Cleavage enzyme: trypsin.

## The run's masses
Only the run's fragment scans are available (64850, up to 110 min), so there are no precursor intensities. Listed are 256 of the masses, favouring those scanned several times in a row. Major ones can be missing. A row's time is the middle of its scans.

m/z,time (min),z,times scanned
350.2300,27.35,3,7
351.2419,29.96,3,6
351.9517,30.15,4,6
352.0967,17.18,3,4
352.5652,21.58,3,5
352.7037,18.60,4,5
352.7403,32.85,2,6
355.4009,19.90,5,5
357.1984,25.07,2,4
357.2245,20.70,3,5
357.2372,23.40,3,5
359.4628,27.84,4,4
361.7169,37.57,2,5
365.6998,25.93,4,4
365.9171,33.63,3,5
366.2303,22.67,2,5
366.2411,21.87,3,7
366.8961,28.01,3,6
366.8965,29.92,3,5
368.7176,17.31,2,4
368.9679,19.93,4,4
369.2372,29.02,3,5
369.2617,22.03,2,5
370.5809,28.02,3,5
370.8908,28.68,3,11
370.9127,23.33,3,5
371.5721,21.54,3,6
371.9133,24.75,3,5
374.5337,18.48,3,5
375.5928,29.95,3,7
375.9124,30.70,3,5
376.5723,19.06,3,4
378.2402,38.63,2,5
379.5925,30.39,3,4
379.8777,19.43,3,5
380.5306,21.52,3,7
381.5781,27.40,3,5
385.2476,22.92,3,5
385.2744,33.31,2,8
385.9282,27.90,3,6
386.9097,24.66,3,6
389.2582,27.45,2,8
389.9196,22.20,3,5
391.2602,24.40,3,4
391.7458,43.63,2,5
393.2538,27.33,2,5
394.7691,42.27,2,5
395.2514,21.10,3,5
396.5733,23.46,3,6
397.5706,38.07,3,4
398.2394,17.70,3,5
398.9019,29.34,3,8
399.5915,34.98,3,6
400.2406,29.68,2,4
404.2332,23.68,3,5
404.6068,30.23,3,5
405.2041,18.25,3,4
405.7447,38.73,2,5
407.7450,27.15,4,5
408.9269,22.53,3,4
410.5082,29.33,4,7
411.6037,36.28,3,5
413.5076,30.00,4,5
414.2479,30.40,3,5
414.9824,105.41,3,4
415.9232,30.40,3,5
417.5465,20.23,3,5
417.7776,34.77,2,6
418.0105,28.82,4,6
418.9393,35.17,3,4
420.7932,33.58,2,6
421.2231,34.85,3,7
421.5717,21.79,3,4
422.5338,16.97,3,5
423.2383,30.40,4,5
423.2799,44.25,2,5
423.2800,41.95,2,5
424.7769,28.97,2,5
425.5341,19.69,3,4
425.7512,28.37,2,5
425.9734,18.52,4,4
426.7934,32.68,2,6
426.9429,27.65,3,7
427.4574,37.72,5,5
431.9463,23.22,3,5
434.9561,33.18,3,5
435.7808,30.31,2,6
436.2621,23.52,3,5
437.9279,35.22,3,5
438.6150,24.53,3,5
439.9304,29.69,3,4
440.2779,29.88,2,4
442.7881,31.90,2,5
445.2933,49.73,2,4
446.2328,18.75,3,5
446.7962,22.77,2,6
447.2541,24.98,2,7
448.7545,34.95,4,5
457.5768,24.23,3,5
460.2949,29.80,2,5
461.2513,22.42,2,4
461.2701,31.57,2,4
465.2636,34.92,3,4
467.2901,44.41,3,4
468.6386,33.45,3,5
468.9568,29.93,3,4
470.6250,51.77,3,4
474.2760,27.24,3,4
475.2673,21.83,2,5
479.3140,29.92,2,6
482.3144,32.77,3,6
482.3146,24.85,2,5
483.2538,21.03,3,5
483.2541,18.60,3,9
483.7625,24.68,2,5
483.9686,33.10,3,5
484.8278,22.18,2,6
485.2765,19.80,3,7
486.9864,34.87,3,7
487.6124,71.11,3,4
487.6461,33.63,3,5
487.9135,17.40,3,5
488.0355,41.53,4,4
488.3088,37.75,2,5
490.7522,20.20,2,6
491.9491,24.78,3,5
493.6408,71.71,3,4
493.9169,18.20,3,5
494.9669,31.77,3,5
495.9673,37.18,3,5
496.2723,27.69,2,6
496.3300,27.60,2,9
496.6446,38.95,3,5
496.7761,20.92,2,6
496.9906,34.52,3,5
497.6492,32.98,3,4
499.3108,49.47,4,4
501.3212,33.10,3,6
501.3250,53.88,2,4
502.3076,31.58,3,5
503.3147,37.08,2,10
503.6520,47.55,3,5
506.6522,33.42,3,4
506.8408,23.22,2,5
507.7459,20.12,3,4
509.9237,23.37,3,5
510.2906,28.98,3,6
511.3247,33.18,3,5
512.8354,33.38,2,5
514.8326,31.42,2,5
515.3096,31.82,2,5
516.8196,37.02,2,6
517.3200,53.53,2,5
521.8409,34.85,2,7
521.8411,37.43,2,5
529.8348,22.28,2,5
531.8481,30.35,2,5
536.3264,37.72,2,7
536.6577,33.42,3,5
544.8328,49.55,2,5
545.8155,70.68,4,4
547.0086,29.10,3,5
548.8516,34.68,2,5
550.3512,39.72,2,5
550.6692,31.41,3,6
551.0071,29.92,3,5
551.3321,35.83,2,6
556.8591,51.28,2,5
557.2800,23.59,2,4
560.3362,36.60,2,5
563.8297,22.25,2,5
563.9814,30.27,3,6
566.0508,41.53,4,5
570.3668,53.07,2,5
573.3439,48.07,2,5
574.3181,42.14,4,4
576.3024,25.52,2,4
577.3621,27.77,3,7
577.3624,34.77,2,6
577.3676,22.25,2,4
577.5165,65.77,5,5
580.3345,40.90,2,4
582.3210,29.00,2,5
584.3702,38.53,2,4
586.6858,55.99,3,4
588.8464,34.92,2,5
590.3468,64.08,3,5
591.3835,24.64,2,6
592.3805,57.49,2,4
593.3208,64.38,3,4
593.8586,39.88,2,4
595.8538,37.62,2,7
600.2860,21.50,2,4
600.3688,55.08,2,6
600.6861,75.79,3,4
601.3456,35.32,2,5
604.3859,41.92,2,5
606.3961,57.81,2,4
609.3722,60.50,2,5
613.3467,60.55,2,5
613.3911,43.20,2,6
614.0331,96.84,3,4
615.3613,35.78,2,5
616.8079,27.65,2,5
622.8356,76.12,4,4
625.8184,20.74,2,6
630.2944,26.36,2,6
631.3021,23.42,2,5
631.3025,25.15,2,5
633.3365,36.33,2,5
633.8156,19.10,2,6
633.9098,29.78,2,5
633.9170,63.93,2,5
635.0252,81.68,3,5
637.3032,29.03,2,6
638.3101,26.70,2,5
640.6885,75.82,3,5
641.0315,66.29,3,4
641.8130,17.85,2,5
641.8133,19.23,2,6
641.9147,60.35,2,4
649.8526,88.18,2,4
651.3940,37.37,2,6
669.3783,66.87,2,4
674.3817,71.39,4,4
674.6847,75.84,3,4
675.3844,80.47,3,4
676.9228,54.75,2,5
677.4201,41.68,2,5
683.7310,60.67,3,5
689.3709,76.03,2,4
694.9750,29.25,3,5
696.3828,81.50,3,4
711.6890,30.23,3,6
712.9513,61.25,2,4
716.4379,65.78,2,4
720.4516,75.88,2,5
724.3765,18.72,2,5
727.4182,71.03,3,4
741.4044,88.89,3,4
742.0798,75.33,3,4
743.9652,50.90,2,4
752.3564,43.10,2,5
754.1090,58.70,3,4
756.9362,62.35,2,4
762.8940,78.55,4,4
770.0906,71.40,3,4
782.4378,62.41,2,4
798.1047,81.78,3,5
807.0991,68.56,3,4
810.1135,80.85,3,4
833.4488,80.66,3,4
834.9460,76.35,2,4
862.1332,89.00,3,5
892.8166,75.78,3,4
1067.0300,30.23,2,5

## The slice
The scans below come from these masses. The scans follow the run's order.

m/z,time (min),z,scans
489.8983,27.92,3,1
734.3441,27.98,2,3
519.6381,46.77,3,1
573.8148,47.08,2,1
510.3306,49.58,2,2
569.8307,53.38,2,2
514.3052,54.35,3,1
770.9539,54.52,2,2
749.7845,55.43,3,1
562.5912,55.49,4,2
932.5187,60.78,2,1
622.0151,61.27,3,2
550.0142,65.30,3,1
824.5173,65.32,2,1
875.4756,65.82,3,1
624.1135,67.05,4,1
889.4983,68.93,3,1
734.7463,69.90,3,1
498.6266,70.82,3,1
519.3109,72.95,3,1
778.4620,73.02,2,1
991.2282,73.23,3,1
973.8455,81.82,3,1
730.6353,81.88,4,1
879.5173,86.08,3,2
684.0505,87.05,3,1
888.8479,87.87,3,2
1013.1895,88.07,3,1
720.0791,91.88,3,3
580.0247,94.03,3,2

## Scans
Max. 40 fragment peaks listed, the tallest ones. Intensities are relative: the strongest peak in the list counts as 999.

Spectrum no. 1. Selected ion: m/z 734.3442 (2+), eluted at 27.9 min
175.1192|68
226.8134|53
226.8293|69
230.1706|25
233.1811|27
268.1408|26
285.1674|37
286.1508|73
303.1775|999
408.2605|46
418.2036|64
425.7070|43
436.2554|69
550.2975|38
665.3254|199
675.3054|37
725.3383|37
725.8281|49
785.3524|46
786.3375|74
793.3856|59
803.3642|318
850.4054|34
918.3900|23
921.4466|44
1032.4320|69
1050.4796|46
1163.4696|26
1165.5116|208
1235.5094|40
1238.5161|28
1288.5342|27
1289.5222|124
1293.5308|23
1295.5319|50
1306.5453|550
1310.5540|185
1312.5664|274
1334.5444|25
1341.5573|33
Best hit: (+304.21)-MNDQGAEDQR
Match probability: 0.99
Lower-ranked matches: none
Fragment matches: 175.1192 = y1; 285.1674 = y2-H2O; 286.1508 = y2-NH3; 303.1775 = y2; 408.2605 = a1; 418.2036 = y3; 436.2554 = b1; 550.2975 = b2; 665.3254 = b3; 675.3054 = y6; 725.3383 = parent-H2O++; 725.8281 = parent-NH3++; 785.3524 = y7-H2O; 786.3375 = y7-NH3; 793.3856 = b4; 803.3642 = y7; 850.4054 = b5; 918.3900 = y8; 921.4466 = b6; 1032.4320 = y9; 1050.4796 = b7; 1165.5116 = b8

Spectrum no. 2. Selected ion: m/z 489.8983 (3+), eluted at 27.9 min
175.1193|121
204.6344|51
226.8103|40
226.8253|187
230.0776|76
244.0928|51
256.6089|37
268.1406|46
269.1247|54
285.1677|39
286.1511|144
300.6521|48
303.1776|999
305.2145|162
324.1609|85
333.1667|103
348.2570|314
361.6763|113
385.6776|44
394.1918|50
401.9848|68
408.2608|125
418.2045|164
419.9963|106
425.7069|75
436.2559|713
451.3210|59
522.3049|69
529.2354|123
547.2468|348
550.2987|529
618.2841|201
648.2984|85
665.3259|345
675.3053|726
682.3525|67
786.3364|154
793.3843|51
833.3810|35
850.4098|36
Same neutral mass as scan 1, at another charge and at about the same time. Recurring here: that scan's b2, b3, b4, b5, y1, y2, y3 and y6.
Best hit: (+304.21)-MNDQGAEDQR
Match probability: 0.99
Lower-ranked matches: none
Fragment matches: 175.1193 = y1; 230.0776 = internal ND; 244.0928 = internal DQ; 285.1677 = y2-H2O; 286.1511 = y2-NH3; 303.1776 = y2; 305.2145 = tag ion; 408.2608 = a1; 418.2045 = y3; 436.2559 = b1; 522.3049 = a2; 529.2354 = y4-H2O; 547.2468 = y4; 550.2987 = b2; 618.2841 = y5; 648.2984 = b3-NH3; 665.3259 = b3; 675.3053 = y6; 786.3364 = y7-NH3; 793.3843 = b4; 833.3810 = b5-NH3; 850.4098 = b5

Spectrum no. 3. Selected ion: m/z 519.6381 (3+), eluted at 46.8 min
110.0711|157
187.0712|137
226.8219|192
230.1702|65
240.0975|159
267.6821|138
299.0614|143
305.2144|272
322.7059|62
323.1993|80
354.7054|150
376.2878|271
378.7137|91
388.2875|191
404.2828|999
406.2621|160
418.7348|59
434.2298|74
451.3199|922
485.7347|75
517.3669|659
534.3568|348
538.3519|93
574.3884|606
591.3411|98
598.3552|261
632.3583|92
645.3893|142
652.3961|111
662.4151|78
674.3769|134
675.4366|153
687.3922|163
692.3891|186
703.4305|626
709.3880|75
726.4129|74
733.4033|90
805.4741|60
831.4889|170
Best hit: (+304.21)-VIGEQQM(+15.99)K(+304.21)
Match probability: 0.99
Lower-ranked matches: none
Fragment matches: 187.0712 = internal GE; 305.2144 = tag ion; 376.2878 = a1; 404.2828 = b1; 451.3199 = y1; 517.3669 = b2; 534.3568 = y2-CH4SO; 574.3884 = b3; 598.3552 = y2; 662.4151 = y3-CH4SO; 675.4366 = a4; 703.4305 = b4; 709.3880 = y3-NH3; 726.4129 = y3; 831.4889 = b5
Likely co-fragmented peptide: (+304.21)-TNATIVNSK(+304.21), 3+, precursor 519.31. Ions: 538.3519 = y2; 591.3411 = b3; 652.3961 = y3; 692.3891 = b4; 805.4741 = b5

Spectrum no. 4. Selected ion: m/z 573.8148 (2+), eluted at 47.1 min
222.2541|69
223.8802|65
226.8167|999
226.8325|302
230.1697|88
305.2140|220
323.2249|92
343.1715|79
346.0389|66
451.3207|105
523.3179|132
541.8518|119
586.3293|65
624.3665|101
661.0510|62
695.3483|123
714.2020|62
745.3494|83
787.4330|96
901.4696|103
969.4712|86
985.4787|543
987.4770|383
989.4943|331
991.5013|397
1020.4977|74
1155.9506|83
Best hit: (+304.21)-FATYNAR
Match probability: 0.90
Lower-ranked matches: none
Fragment matches: 305.2140 = tag ion; 343.1715 = y3-NH3; 523.3179 = b2; 624.3665 = b3; 695.3483 = y6; 787.4330 = b4; 901.4696 = b5

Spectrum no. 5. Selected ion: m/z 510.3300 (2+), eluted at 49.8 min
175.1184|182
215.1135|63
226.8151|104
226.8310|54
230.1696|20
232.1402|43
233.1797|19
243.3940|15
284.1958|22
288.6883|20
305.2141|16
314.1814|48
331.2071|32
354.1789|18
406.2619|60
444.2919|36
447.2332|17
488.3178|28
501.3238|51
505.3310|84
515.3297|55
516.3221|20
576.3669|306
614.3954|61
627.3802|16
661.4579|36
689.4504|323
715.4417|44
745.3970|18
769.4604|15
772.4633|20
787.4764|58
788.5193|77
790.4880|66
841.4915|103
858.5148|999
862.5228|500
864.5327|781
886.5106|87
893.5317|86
Best hit: (+304.21)-TVALVGR
Match probability: 0.99
Lower-ranked matches: none
Fragment matches: 175.1184 = y1; 215.1135 = y2-NH3; 232.1402 = y2; 284.1958 = internal VAL; 305.2141 = tag ion; 314.1814 = y3-NH3; 331.2071 = y3; 406.2619 = b1; 444.2919 = y4; 501.3238 = parent-H2O++; 505.3310 = b2; 515.3297 = y5; 576.3669 = b3; 614.3954 = y6; 661.4579 = a4; 689.4504 = b4; 788.5193 = b5

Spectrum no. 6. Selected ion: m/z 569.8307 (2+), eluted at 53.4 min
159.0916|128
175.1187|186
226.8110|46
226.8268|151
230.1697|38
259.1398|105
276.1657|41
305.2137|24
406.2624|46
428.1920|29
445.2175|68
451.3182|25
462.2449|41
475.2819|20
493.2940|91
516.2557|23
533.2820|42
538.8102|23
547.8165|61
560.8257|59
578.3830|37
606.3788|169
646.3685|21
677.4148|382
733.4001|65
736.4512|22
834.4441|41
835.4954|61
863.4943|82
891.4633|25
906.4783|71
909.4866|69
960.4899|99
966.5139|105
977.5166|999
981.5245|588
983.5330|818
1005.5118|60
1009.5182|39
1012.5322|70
Best hit: (+304.21)-TSIAWTR
Match probability: 0.99
Lower-ranked matches: none
Fragment matches: 159.0916 = imm(W); 175.1187 = y1; 259.1398 = y2-NH3; 276.1657 = y2; 305.2137 = tag ion; 406.2624 = b1; 445.2175 = y3-NH3; 462.2449 = y3; 475.2819 = b2-H2O; 493.2940 = b2; 516.2557 = y4-NH3; 533.2820 = y4; 560.8257 = parent-H2O++; 578.3830 = a3; 606.3788 = b3; 646.3685 = y5; 677.4148 = b4; 733.4001 = y6; 835.4954 = a5; 863.4943 = b5

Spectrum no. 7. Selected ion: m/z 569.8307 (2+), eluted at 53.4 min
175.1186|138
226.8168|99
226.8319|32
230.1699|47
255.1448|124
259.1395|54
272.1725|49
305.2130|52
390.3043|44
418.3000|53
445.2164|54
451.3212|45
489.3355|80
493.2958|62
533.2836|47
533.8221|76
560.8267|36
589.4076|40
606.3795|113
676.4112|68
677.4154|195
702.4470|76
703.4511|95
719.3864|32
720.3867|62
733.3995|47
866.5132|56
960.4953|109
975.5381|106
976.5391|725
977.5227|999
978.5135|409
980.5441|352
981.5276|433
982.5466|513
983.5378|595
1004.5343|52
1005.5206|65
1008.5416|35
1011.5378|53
The same precursor as scan 6 and at about the same time. Shared peaks include scan 6's b2, b3, b4, y1, y4 and y6.
Best hit: (+304.21)-TSIAWTR
Match probability: 0.90
Lower-ranked matches: none
Fragment matches: 175.1186 = y1; 259.1395 = y2-NH3; 305.2130 = tag ion; 445.2164 = y3-NH3; 493.2958 = b2; 533.2836 = y4; 560.8267 = parent-H2O++; 606.3795 = b3; 677.4154 = b4; 733.3995 = y6

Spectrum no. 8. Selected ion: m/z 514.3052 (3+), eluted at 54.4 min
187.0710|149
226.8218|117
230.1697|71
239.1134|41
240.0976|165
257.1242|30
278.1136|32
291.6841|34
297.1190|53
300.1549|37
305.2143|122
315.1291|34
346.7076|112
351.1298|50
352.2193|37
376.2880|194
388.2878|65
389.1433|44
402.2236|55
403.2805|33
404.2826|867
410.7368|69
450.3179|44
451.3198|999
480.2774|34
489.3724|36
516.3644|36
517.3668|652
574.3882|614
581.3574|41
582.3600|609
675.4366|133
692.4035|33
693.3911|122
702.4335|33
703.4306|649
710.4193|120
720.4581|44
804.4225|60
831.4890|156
Relative to scan 3, the neutral mass is about 16.00 Da lighter. Shared peaks include scan 3's b1, b2, b3, b4, b5 and y1. Moved by the same mass: scan 3's y2 to 582.3600, y3 to 710.4193.
Best hit: (+304.21)-VIGEQQMK(+304.21)
Match probability: 0.99
Lower-ranked matches: none
Fragment matches: 187.0710 = internal GE; 257.1242 = internal QQ; 291.6841 = y2++; 297.1190 = internal GEQ-H2O; 300.1549 = internal IGE; 305.2143 = tag ion; 315.1291 = internal GEQ; 376.2880 = a1; 404.2826 = b1; 451.3198 = y1; 489.3724 = a2; 517.3668 = b2; 574.3882 = b3; 582.3600 = y2; 675.4366 = a4; 692.4035 = y3-H2O; 693.3911 = y3-NH3; 703.4306 = b4; 710.4193 = y3; 831.4890 = b5

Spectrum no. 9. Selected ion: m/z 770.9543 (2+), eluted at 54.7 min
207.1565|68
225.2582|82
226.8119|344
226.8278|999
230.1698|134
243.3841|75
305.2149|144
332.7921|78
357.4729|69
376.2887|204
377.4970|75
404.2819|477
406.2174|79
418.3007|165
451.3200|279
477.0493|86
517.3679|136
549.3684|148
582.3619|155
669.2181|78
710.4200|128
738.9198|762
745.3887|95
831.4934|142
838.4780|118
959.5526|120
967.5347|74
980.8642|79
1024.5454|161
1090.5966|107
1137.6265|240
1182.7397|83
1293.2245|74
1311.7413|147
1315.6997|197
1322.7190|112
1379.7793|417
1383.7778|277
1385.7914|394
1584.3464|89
Same neutral mass as scan 8, in a different charge state and at about the same time. Shared peaks include that scan's b1, b2, b5, y1, y2 and y3.
Best hit: (+304.21)-VIGEQQMK(+304.21)
Match probability: 0.99
Lower-ranked matches: none
Fragment matches: 305.2149 = tag ion; 376.2887 = a1; 404.2819 = b1; 451.3200 = y1; 517.3679 = b2; 582.3619 = y2; 710.4200 = y3; 831.4934 = b5; 838.4780 = y4; 959.5526 = b6; 967.5347 = y5; 1024.5454 = y6; 1090.5966 = b7; 1137.6265 = y7

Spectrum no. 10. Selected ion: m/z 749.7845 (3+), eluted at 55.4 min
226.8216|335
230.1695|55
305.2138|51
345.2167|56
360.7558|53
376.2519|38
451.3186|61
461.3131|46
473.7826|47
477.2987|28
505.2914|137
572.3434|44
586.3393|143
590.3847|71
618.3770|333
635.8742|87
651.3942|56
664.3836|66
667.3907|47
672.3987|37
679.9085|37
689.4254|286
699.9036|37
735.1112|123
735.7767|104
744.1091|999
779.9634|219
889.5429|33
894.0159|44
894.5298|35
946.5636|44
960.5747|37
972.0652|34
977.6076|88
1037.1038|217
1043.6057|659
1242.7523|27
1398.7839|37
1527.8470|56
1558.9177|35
Best hit: (+304.21)-RIDTVGPQVGAELK(+304.21)R
Match probability: 0.99
Lower-ranked matches: none
Fragment matches: 305.2138 = tag ion; 345.2167 = b3++; 360.7558 = y3++; 461.3131 = b1; 473.7826 = b6++; 586.3393 = b8++; 590.3847 = y2-NH3; 635.8742 = b9++; 651.3942 = y9++; 664.3836 = b10++; 672.3987 = b3-NH3; 679.9085 = y10++; 689.4254 = b3; 699.9036 = b11++; 744.1091 = parent-NH3+++; 779.9634 = y12++; 889.5429 = b5; 894.0159 = y14++; 946.5636 = b6; 960.5747 = y6-NH3; 977.6076 = y6; 1037.1038 = b14++; 1043.6057 = b7; 1398.7839 = b11; 1527.8470 = b12; 1558.9177 = y12

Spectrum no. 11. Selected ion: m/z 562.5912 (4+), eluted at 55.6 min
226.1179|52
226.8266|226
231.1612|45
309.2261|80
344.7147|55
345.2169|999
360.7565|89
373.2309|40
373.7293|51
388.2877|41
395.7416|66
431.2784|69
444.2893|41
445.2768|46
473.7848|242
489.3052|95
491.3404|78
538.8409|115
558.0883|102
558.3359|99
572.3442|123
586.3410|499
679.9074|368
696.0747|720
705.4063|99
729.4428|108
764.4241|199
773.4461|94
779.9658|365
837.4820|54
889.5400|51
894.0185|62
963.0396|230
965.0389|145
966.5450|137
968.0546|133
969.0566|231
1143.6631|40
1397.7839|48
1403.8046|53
Same neutral mass as scan 10, at another charge and at about the same time. Shared peaks include scan 10's b3++, b5, b6++, b8++, y3++, y10++, y12++ and y14++.
Best hit: (+304.21)-RIDTVGPQVGAELK(+304.21)R
Match probability: 0.99
Lower-ranked matches: none
Fragment matches: 226.1179 = internal PQ; 231.1612 = b1++; 345.2169 = b3++; 360.7565 = y3++; 395.7416 = b4++; 445.2768 = b5++; 473.7848 = b6++; 489.3052 = y6++; 538.8409 = y7++; 558.0883 = parent-H2O++++; 558.3359 = parent-NH3++++; 586.3410 = b8++; 679.9074 = y10++; 729.4428 = y11++; 764.4241 = b12++; 773.4461 = b4-NH3; 779.9658 = y12++; 837.4820 = y13++; 889.5400 = b5; 894.0185 = y14++

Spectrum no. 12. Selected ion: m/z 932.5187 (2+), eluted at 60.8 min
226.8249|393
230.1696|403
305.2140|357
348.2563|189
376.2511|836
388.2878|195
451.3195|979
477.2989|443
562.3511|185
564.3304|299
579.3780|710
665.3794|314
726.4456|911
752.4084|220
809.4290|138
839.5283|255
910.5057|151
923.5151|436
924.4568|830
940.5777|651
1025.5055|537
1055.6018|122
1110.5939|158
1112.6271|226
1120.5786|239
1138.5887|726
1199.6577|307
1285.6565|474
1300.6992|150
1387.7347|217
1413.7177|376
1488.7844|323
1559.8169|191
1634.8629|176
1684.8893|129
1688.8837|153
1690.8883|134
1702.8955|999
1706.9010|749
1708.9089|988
Best hit: (+304.21)-ATSTSGDTLFQK(+304.21)
Match probability: 0.99
Lower-ranked matches: none
Fragment matches: 305.2140 = tag ion; 348.2563 = a1; 376.2511 = b1; 451.3195 = y1; 477.2989 = b2; 562.3511 = y2-NH3; 564.3304 = b3; 579.3780 = y2; 665.3794 = b4; 726.4456 = y3; 752.4084 = b5; 809.4290 = b6; 839.5283 = y4; 923.5151 = parent-H2O++; 924.4568 = b7; 940.5777 = y5; 1025.5055 = b8; 1055.6018 = y6; 1110.5939 = a9; 1112.6271 = y7; 1120.5786 = b9-H2O; 1138.5887 = b9; 1199.6577 = y8; 1285.6565 = b10; 1300.6992 = y9; 1387.7347 = y10; 1413.7177 = b11; 1488.7844 = y11

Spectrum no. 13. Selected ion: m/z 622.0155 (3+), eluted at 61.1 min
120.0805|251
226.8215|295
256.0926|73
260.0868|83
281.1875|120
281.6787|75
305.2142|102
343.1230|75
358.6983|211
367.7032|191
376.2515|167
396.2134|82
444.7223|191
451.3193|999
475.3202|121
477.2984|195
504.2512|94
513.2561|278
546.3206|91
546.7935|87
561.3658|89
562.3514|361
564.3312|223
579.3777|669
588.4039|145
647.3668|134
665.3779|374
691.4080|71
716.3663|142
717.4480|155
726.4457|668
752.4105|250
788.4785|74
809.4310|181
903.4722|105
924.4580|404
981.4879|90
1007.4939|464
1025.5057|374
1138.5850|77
Same neutral mass as scan 12, at another charge and at about the same time. Shared peaks include scan 12's b5, b6, b7, b8, b9, y1, y2 and y3.
Best hit: (+304.21)-ATSTSGDTLFQK(+304.21)
Match probability: 0.99
Lower-ranked matches: none
Fragment matches: 120.0805 = imm(F); 260.0868 = internal SGD; 281.6787 = y2-NH3++; 305.2142 = tag ion; 376.2515 = b1; 451.3193 = y1; 477.2984 = b2; 546.3206 = b3-H2O; 561.3658 = y2-H2O; 562.3514 = y2-NH3; 564.3312 = b3; 579.3777 = y2; 647.3668 = b4-H2O; 665.3779 = b4; 726.4457 = y3; 752.4105 = b5; 809.4310 = b6; 924.4580 = b7; 1007.4939 = b8-H2O; 1025.5057 = b8; 1138.5850 = b9

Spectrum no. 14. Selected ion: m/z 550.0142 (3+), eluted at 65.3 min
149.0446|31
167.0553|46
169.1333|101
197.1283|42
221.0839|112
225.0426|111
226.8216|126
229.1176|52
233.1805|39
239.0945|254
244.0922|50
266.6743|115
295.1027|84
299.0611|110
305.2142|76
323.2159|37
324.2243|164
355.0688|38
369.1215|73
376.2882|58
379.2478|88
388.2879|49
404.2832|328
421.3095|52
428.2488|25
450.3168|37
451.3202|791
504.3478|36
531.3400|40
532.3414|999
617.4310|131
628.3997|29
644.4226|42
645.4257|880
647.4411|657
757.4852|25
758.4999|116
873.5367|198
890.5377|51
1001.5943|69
Best hit: (+304.21)-VQIIDQPVK(+304.21)
Match probability: 0.99
Lower-ranked matches: none
Fragment matches: 169.1333 = internal PV-CO; 197.1283 = internal PV; 229.1176 = internal ID; 244.0922 = internal DQ; 305.2142 = tag ion; 324.2243 = y3++; 376.2882 = a1; 404.2832 = b1; 451.3202 = y1; 504.3478 = a2; 532.3414 = b2; 617.4310 = a3; 628.3997 = b3-NH3; 645.4257 = b3; 647.4411 = y3; 757.4852 = y4-H2O; 873.5367 = b5; 1001.5943 = b6

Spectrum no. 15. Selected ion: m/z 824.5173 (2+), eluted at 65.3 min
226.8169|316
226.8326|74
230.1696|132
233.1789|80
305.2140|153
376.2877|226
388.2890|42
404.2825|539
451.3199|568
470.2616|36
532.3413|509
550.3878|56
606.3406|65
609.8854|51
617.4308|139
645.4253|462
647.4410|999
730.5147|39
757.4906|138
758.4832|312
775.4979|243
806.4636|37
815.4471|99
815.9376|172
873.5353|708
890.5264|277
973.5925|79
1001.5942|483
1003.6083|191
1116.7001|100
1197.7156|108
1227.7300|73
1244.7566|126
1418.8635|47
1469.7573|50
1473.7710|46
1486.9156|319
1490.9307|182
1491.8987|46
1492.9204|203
The same neutral mass as scan 14, in a different charge state and at about the same time. Recurring here: that scan's b1, b2, b3, b5, b6, y1 and y3.
Best hit: (+304.21)-VQIIDQPVK(+304.21)
Match probability: 0.99
Lower-ranked matches: none
Fragment matches: 305.2140 = tag ion; 376.2877 = a1; 404.2825 = b1; 451.3199 = y1; 470.2616 = internal QIID; 532.3413 = b2; 550.3878 = y2; 617.4308 = a3; 645.4253 = b3; 647.4410 = y3; 757.4906 = y4-H2O; 775.4979 = y4; 873.5353 = b5; 890.5264 = y5; 1001.5942 = b6; 1003.6083 = y6; 1116.7001 = y7; 1197.7156 = b8; 1227.7300 = y8-NH3; 1244.7566 = y8

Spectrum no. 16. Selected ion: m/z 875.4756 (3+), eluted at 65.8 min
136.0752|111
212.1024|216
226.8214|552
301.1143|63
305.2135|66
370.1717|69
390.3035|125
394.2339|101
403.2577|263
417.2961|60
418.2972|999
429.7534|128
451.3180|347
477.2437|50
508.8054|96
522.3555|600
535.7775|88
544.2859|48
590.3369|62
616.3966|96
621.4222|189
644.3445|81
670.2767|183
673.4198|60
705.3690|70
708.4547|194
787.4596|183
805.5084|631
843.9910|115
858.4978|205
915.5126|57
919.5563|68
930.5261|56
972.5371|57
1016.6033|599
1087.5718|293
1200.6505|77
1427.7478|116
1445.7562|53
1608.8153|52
Best hit: (+304.21)-IPTGNAGGDLSGTYPNPSVAK(+304.21)
Match probability: 0.99
Lower-ranked matches: none
Fragment matches: 136.0752 = imm(Y); 212.1024 = internal PN; 301.1143 = internal AGGD; 305.2135 = tag ion; 370.1717 = internal PTGN; 390.3035 = a1; 403.2577 = y5++; 418.2972 = b1; 451.3180 = y1; 508.8054 = y7++; 522.3555 = y2; 590.3369 = y8++; 616.3966 = b3; 621.4222 = y3; 673.4198 = b4; 708.4547 = y4; 787.4596 = b5; 805.5084 = y5; 858.4978 = b6; 915.5126 = b7; 919.5563 = y6; 972.5371 = b8; 1016.6033 = y7; 1087.5718 = b9; 1200.6505 = b10; 1427.7478 = b13-H2O; 1445.7562 = b13; 1608.8153 = b14

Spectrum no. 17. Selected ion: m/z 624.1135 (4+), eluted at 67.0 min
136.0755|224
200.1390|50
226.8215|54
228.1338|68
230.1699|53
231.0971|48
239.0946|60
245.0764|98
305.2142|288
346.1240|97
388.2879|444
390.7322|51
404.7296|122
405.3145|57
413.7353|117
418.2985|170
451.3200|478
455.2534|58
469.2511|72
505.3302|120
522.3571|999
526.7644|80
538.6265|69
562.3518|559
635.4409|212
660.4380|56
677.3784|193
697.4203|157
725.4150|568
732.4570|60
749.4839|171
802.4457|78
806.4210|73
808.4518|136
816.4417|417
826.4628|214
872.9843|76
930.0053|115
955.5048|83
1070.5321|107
Best hit: (+304.21)-LSGYTEDEK(+304.21)LNIAK(+304.21)
Match probability: 0.99
Lower-ranked matches: none
Fragment matches: 136.0755 = imm(Y); 200.1390 = internal LN-CO; 228.1338 = internal LN; 231.0971 = internal TE; 245.0764 = internal ED; 305.2142 = tag ion; 346.1240 = internal TED; 418.2985 = b1; 451.3200 = y1; 505.3302 = b2; 522.3571 = y2; 562.3518 = b3; 635.4409 = y3; 660.4380 = internal K(+304.21)LN; 677.3784 = internal DEK(+304.21); 697.4203 = a4; 725.4150 = b4; 732.4570 = y4-NH3; 749.4839 = y4; 806.4210 = internal EDEK(+304.21); 808.4518 = b5-H2O; 816.4417 = b9++; 826.4628 = b5; 872.9843 = b10++; 930.0053 = b11++; 955.5048 = b6; 1070.5321 = b7

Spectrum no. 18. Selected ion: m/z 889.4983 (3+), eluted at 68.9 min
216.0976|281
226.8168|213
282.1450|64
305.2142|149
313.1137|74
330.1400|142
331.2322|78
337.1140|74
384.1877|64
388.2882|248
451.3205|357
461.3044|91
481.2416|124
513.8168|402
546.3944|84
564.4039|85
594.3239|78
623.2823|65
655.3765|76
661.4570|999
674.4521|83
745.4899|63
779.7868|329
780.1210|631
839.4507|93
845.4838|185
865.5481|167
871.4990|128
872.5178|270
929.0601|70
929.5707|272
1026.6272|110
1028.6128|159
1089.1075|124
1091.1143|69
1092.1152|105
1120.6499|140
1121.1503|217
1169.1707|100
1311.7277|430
Best hit: TNNPPSAQIK(+304.21)PGEYGFPLK(+304.21)
Match probability: 0.99
Lower-ranked matches: none
Fragment matches: 216.0976 = b2; 282.1450 = internal PPS; 305.2142 = tag ion; 313.1137 = b3-NH3; 330.1400 = b3; 331.2322 = y3++; 384.1877 = internal PSAQ; 451.3205 = y1; 481.2416 = internal PPSAQ; 546.3944 = y2-H2O; 564.4039 = y2; 594.3239 = internal PPSAQI; 661.4570 = y3; 674.4521 = internal QIK(+304.21); 745.4899 = internal AQIK(+304.21); 779.7868 = y16+++; 780.1210 = y16+++ isotope; 865.5481 = y5; 872.5178 = y10++; 929.0601 = y11++; 929.5707 = internal PSAQIK(+304.21); 1028.6128 = y6; 1120.6499 = y15++; 1121.1503 = y15++ isotope; 1169.1707 = y16++; 1311.7277 = y9

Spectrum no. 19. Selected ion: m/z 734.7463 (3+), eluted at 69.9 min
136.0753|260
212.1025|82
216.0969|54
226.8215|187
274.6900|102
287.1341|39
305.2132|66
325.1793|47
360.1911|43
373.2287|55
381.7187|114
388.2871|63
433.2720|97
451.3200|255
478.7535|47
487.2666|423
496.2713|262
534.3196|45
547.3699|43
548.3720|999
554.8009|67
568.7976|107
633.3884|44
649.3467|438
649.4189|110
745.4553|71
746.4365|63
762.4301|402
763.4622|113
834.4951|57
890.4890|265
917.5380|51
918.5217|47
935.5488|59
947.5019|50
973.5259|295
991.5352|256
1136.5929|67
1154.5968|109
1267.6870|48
Best hit: (+304.21)-QTDLQTYLTANTPK(+304.21)
Match probability: 0.99
Lower-ranked matches: none
Fragment matches: 136.0753 = imm(Y); 216.0969 = internal NT; 274.6900 = y2++; 287.1341 = internal TAN; 305.2132 = tag ion; 373.2287 = y4-H2O++; 433.2720 = b1; 451.3200 = y1; 534.3196 = b2; 548.3720 = y2; 649.3467 = b3; 649.4189 = y3; 745.4553 = y4-H2O; 746.4365 = y4-NH3; 762.4301 = b4; 763.4622 = y4; 834.4951 = y5; 890.4890 = b5; 917.5380 = y6-H2O; 918.5217 = y6-NH3; 935.5488 = y6; 973.5259 = b6-H2O; 991.5352 = b6; 1136.5929 = b7-H2O; 1154.5968 = b7; 1267.6870 = b8

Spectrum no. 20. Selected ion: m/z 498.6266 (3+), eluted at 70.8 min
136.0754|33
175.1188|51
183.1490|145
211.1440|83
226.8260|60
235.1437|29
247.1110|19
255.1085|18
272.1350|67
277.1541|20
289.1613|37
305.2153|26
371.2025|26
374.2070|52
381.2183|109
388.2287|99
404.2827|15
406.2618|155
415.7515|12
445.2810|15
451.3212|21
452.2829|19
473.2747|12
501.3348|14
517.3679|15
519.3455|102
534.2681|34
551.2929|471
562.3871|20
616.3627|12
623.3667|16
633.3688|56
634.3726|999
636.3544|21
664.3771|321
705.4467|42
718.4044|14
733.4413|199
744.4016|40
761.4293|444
Best hit: (+304.21)-TIDVPLYVNR
Match probability: 0.99
Lower-ranked matches: none
Fragment matches: 136.0754 = imm(Y); 175.1188 = y1; 183.1490 = internal PL-CO; 211.1440 = internal PL; 272.1350 = y2-NH3; 277.1541 = internal LY; 289.1613 = y2; 305.2153 = tag ion; 371.2025 = y3-NH3; 374.2070 = internal PLY; 381.2183 = y6++; 388.2287 = y3; 406.2618 = b1; 473.2747 = internal VPLY; 501.3348 = b2-H2O; 519.3455 = b2; 534.2681 = y4-NH3; 551.2929 = y4; 616.3627 = b3-H2O; 634.3726 = b3; 664.3771 = y5; 705.4467 = a4; 733.4413 = b4; 744.4016 = y6-NH3; 761.4293 = y6

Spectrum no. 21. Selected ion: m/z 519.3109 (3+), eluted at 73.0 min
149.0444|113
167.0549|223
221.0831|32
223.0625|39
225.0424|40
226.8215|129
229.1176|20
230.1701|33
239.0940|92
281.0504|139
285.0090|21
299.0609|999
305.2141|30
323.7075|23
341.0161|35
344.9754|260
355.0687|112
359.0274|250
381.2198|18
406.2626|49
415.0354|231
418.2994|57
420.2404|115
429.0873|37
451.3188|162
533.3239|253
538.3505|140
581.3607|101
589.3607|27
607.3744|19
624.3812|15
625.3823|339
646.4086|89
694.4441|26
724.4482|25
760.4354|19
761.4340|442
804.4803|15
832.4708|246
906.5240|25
Best hit: (+304.21)-DLLDAVSSK(+304.21)
Match probability: 0.99
Lower-ranked matches: none
Fragment matches: 305.2141 = tag ion; 420.2404 = b1; 451.3188 = y1; 533.3239 = b2; 538.3505 = y2; 607.3744 = y3-H2O; 625.3823 = y3; 646.4086 = b3; 724.4482 = y4; 761.4340 = b4; 804.4803 = a5; 832.4708 = b5

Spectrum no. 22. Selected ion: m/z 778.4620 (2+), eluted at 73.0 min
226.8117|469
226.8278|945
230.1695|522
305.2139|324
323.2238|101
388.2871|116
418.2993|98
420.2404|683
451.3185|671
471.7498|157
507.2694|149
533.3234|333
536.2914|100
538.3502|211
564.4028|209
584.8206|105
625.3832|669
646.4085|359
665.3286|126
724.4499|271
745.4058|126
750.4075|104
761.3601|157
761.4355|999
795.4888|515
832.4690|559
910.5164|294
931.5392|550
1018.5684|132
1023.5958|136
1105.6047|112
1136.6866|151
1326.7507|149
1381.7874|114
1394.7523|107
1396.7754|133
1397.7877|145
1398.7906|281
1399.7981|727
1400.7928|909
The same neutral mass as scan 21, at another charge and at about the same time. Recurring here: scan 21's b2, b3, b4, b5, y1, y2, y3 and y4.
Best hit: (+304.21)-DLLDAVSSK(+304.21)
Match probability: 0.99
Lower-ranked matches: none
Fragment matches: 305.2139 = tag ion; 420.2404 = b1; 451.3185 = y1; 533.3234 = b2; 538.3502 = y2; 625.3832 = y3; 646.4085 = b3; 724.4499 = y4; 761.4355 = b4; 795.4888 = y5; 832.4690 = b5; 910.5164 = y6; 931.5392 = b6; 1018.5684 = b7; 1023.5958 = y7; 1105.6047 = b8; 1136.6866 = y8

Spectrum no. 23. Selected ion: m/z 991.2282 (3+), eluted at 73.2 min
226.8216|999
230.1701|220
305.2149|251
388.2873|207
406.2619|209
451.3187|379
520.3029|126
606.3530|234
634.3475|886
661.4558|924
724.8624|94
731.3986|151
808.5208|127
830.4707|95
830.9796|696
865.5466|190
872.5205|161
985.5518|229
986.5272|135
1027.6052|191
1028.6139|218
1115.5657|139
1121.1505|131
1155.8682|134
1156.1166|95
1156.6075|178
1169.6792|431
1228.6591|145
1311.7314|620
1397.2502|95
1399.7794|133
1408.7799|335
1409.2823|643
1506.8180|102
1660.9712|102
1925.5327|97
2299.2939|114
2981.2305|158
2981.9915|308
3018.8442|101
Compared with scan 18, the neutral mass is about 305.19 Da heavier. Recurring here: scan 18's y1, y3, y5, y6, y9 and y10++.
Best hit: (+304.21)-TNNPPSAQ(+0.98)IK(+304.21)PGEYGFPLK(+304.21)
Match probability: 0.99
Lower-ranked matches: none
Fragment matches: 305.2149 = tag ion; 406.2619 = b1; 451.3187 = y1; 520.3029 = b2; 606.3530 = a3; 634.3475 = b3; 661.4558 = y3; 731.3986 = b4; 808.5208 = y4; 830.9796 = b10++; 865.5466 = y5; 872.5205 = y10++; 985.5518 = parent-NH3+++; 986.5272 = b7; 1028.6139 = y6; 1115.5657 = b8; 1121.1505 = y15++; 1156.1166 = b16++; 1169.6792 = y16++; 1228.6591 = b9; 1311.7314 = y9; 1660.9712 = b10

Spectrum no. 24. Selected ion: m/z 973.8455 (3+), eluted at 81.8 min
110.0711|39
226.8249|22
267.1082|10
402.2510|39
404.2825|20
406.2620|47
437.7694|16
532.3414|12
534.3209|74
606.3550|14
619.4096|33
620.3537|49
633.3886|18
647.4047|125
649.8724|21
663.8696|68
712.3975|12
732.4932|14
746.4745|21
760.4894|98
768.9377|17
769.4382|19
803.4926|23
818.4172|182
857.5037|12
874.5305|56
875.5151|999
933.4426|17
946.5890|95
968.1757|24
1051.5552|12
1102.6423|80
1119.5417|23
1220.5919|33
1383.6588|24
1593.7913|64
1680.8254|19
Best hit: (+304.21)-VQTLGAVEHSPLYTSVDPLQSMSR
Match probability: 0.99
Lower-ranked matches: none
Fragment matches: 110.0711 = imm(H); 404.2825 = b1; 532.3414 = b2; 620.3537 = b9++; 633.3886 = b3; 663.8696 = b10++; 712.3975 = b11++; 746.4745 = b4; 768.9377 = b12++; 769.4382 = b12++ isotope; 803.4926 = b5; 818.4172 = y7; 857.5037 = b6-NH3; 874.5305 = b6; 933.4426 = y8; 968.1757 = parent-NH3+++; 1051.5552 = b17++; 1102.6423 = b8; 1119.5417 = y10; 1220.5919 = y11; 1383.6588 = y12; 1593.7913 = y14; 1680.8254 = y15

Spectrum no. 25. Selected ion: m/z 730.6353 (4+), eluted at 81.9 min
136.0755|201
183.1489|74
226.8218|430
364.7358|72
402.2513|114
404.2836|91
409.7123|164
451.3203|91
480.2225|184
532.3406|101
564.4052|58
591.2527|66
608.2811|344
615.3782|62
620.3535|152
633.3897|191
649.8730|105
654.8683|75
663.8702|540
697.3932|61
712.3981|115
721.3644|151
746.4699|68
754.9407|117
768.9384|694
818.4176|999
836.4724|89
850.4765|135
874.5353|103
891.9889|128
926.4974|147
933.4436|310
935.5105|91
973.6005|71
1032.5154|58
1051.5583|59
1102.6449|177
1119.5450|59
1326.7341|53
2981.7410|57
Same neutral mass as scan 24, in a different charge state and at about the same time. The peaks in common include scan 24's b9++, b10++, b11++, b12++, b17++, y7, y8 and y10.
Best hit: (+304.21)-VQTLGAVEHSPLYTSVDPLQSMSR
Match probability: 0.99
Lower-ranked matches: none
Fragment matches: 136.0755 = imm(Y); 404.2836 = b1; 409.7123 = y7++; 480.2225 = y4; 532.3406 = b2; 591.2527 = y5-NH3; 608.2811 = y5; 615.3782 = b3-H2O; 620.3535 = b9++; 633.3897 = b3; 654.8683 = b10-H2O++; 663.8702 = b10++; 712.3981 = b11++; 721.3644 = y6; 746.4699 = b4; 768.9384 = b12++; 818.4176 = y7; 850.4765 = b13++; 874.5353 = b6; 891.9889 = b14-H2O++; 933.4436 = y8; 935.5105 = b15-H2O++; 973.6005 = b7; 1032.5154 = y9; 1051.5583 = b17++; 1102.6449 = b8; 1119.5450 = y10; 1326.7341 = b10

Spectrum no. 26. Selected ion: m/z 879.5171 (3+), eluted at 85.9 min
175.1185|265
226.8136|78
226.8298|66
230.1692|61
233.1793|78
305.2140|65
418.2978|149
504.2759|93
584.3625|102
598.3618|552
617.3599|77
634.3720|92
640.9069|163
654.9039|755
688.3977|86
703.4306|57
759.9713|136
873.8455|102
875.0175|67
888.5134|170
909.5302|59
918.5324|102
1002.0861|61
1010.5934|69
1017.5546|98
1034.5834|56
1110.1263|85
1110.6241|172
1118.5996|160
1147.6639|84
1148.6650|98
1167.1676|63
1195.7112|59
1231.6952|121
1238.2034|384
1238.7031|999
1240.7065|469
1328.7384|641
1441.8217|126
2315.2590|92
Best hit: (+304.21)-LSEK(+304.21)ELPLTESLALTIDR
Match probability: 0.99
Lower-ranked matches: none
Fragment matches: 175.1185 = y1; 305.2140 = tag ion; 418.2978 = b1; 504.2759 = y4; 598.3618 = b5++; 617.3599 = y5; 634.3720 = b3; 654.9039 = b6++; 688.3977 = y6; 703.4306 = b7++; 759.9713 = b8++; 873.8455 = parent-NH3+++; 875.0175 = b10++; 888.5134 = y8; 909.5302 = b11-H2O++; 918.5324 = b11++; 1002.0861 = y15++; 1010.5934 = b13++; 1017.5546 = y9; 1110.1263 = y17++; 1110.6241 = y17++ isotope; 1118.5996 = y10; 1195.7112 = b5; 1231.6952 = y11; 1328.7384 = y12; 1441.8217 = y13

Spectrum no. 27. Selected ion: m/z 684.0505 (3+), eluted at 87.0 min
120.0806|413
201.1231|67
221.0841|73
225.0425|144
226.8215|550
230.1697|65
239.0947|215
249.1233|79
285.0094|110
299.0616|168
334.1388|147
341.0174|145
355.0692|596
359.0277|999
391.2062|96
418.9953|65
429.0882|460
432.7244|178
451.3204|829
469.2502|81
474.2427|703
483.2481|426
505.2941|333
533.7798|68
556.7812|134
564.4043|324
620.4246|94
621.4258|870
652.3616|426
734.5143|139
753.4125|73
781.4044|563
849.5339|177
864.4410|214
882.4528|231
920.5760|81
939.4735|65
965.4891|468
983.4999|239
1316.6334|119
Best hit: (+304.21)-AEFETTFADLGLK(+304.21)
Match probability: 0.99
Lower-ranked matches: none
Fragment matches: 120.0806 = imm(F); 249.1233 = internal TF; 334.1388 = internal FAD; 451.3204 = y1; 505.2941 = b2; 564.4043 = y2; 621.4258 = y3; 652.3616 = b3; 734.5143 = y4; 753.4125 = a4; 781.4044 = b4; 849.5339 = y5; 864.4410 = b5-H2O; 882.4528 = b5; 920.5760 = y6; 965.4891 = b6-H2O; 983.4999 = b6; 1316.6334 = b9

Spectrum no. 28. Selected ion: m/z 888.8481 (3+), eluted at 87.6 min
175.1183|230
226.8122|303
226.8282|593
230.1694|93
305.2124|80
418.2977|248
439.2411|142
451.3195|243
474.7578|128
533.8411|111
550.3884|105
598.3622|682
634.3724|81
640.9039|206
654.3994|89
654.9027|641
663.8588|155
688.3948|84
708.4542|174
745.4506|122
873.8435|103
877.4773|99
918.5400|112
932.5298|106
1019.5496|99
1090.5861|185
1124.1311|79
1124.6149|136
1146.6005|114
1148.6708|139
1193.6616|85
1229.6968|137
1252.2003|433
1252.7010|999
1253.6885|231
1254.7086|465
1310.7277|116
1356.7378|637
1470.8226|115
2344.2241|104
Relative to scan 26, the neutral mass is about 27.99 Da heavier. Shared peaks include that scan's b1, b3, b5++, b6++, y1 and y6. Moved by the same mass, divided by the ion's charge: scan 26's b11++ to 932.5298, y10 to 1146.6005, y12 to 1356.7378, y17++ to 1124.1311.
Best hit: (+304.21)-LSEK(+304.21)ELPLTES(+27.99)LALTIDR
Match probability: 0.50
Lower-ranked matches: (+304.21)-LSEK(+304.21)ELPLT(+27.99)ESLALTIDR (prob. 0.35)
Fragment matches (first sequence): 175.1183 = y1; 305.2124 = tag ion; 418.2977 = b1; 533.8411 = b4++; 598.3622 = b5++; 634.3724 = b3; 654.9027 = b6++; 688.3948 = y6; 932.5298 = b11++; 1124.1311 = y17++; 1146.6005 = y10; 1356.7378 = y12

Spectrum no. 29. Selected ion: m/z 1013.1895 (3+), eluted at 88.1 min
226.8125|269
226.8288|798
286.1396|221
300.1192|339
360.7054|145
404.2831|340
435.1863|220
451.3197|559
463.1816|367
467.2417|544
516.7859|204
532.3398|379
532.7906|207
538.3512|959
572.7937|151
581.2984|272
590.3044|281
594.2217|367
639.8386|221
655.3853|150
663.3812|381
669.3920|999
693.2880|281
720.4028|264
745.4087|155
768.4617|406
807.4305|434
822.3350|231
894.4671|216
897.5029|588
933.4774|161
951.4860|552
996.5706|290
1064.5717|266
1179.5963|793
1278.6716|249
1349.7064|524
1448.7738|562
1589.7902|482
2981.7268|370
Best hit: (+304.21)-VQMGSSGIDVAVPSDYMVEVMSK(+304.21)
Match probability: 0.99
Lower-ranked matches: none
Fragment matches: 286.1396 = internal GID; 300.1192 = internal PSD; 404.2831 = b1; 451.3197 = y1; 463.1816 = internal PSDY; 532.3398 = b2; 538.3512 = y2; 594.2217 = internal PSDYM; 663.3812 = b3; 669.3920 = y3; 693.2880 = internal PSDYMV; 720.4028 = b4; 768.4617 = y4; 807.4305 = b5; 894.4671 = b6; 897.5029 = y5; 933.4774 = b7-H2O; 951.4860 = b7; 996.5706 = y6; 1064.5717 = b8; 1179.5963 = b9; 1278.6716 = b10; 1349.7064 = b11; 1448.7738 = b12; 1589.7902 = y11

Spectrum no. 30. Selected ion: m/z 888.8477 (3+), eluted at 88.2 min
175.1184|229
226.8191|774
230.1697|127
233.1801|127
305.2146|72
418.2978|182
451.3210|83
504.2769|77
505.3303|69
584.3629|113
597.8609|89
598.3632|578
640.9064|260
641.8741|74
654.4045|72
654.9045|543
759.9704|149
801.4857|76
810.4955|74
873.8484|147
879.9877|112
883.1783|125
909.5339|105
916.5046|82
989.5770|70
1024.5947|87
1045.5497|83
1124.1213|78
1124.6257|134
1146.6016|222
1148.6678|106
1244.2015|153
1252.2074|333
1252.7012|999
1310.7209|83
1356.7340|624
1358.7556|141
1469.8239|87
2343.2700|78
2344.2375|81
Relative to scan 26, this peptide measures about 27.99 Da heavier. Shared peaks include scan 26's b1, b5++, b6++, b8++, y1 and y4. Moved by the same mass, divided by the ion's charge: scan 26's b13++ to 1024.5947, y8 to 916.5046, y9 to 1045.5497, y10 to 1146.6016, y12 to 1356.7340.
Best hit: (+304.21)-LSEK(+304.21)ELPLTES(+27.99)LALTIDR
Match probability: 0.90
Lower-ranked matches: none
Fragment matches: 175.1184 = y1; 305.2146 = tag ion; 418.2978 = b1; 504.2769 = y4; 505.3303 = b2; 598.3632 = b5++; 654.9045 = b6++; 759.9704 = b8++; 801.4857 = y7; 810.4955 = b9++; 883.1783 = parent-NH3+++; 916.5046 = y8; 1024.5947 = b13++; 1045.5497 = y9; 1124.1213 = y17++; 1124.6257 = y17++ isotope; 1146.6016 = y10; 1356.7340 = y12; 1469.8239 = y13

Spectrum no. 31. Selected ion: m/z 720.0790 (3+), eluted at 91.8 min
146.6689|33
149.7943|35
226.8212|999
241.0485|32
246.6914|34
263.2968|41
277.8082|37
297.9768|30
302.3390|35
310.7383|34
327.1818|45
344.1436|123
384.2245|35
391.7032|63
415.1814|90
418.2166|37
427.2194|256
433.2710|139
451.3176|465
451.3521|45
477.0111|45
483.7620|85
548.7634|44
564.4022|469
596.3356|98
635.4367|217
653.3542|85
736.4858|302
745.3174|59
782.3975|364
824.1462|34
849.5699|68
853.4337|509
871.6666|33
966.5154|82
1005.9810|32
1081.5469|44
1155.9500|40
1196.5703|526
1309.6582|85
Best hit: (+304.21)-QYGEALDDLLTAIK(+304.21)
Match probability: 0.99
Lower-ranked matches: none
Fragment matches: 344.1436 = internal LDD; 415.1814 = internal ALDD; 433.2710 = b1; 451.3176 = y1; 564.4022 = y2; 596.3356 = b2; 635.4367 = y3; 653.3542 = b3; 736.4858 = y4; 782.3975 = b4; 849.5699 = y5; 853.4337 = b5; 966.5154 = b6; 1081.5469 = b7; 1196.5703 = b8; 1309.6582 = b9

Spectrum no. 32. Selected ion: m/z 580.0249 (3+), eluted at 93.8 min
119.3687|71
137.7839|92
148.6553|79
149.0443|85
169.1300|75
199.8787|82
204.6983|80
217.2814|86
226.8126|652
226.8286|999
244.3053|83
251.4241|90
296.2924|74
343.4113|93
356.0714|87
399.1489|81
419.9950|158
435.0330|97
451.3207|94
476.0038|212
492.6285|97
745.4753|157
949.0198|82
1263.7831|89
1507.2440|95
Best hit: unassigned

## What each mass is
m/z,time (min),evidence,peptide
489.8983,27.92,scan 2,(+304.21)-MNDQGAEDQR
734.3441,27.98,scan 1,(+304.21)-MNDQGAEDQR
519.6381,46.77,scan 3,(+304.21)-VIGEQQM(+15.99)K(+304.21)
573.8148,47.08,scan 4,(+304.21)-FATYNAR
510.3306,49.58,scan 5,(+304.21)-TVALVGR
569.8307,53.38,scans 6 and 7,(+304.21)-TSIAWTR
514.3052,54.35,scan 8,(+304.21)-VIGEQQMK(+304.21)
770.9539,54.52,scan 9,(+304.21)-VIGEQQMK(+304.21)
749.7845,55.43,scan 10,(+304.21)-RIDTVGPQVGAELK(+304.21)R
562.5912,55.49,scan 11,(+304.21)-RIDTVGPQVGAELK(+304.21)R
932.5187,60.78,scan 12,(+304.21)-ATSTSGDTLFQK(+304.21)
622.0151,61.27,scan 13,(+304.21)-ATSTSGDTLFQK(+304.21)
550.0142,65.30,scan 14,(+304.21)-VQIIDQPVK(+304.21)
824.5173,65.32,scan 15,(+304.21)-VQIIDQPVK(+304.21)
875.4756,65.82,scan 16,(+304.21)-IPTGNAGGDLSGTYPNPSVAK(+304.21)
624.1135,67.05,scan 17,(+304.21)-LSGYTEDEK(+304.21)LNIAK(+304.21)
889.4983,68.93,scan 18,TNNPPSAQIK(+304.21)PGEYGFPLK(+304.21)
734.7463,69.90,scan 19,(+304.21)-QTDLQTYLTANTPK(+304.21)
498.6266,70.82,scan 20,(+304.21)-TIDVPLYVNR
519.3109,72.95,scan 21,(+304.21)-DLLDAVSSK(+304.21)
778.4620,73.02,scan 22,(+304.21)-DLLDAVSSK(+304.21)
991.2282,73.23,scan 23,(+304.21)-TNNPPSAQ(+0.98)IK(+304.21)PGEYGFPLK(+304.21)
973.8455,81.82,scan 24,(+304.21)-VQTLGAVEHSPLYTSVDPLQSMSR
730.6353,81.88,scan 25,(+304.21)-VQTLGAVEHSPLYTSVDPLQSMSR
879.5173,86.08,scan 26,(+304.21)-LSEK(+304.21)ELPLTESLALTIDR
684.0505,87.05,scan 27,(+304.21)-AEFETTFADLGLK(+304.21)
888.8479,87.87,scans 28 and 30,(+304.21)-LSEK(+304.21)ELPLTES(+27.99)LALTIDR
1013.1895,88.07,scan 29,(+304.21)-VQMGSSGIDVAVPSDYMVEVMSK(+304.21)
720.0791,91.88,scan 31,(+304.21)-QYGEALDDLLTAIK(+304.21)
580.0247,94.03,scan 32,no label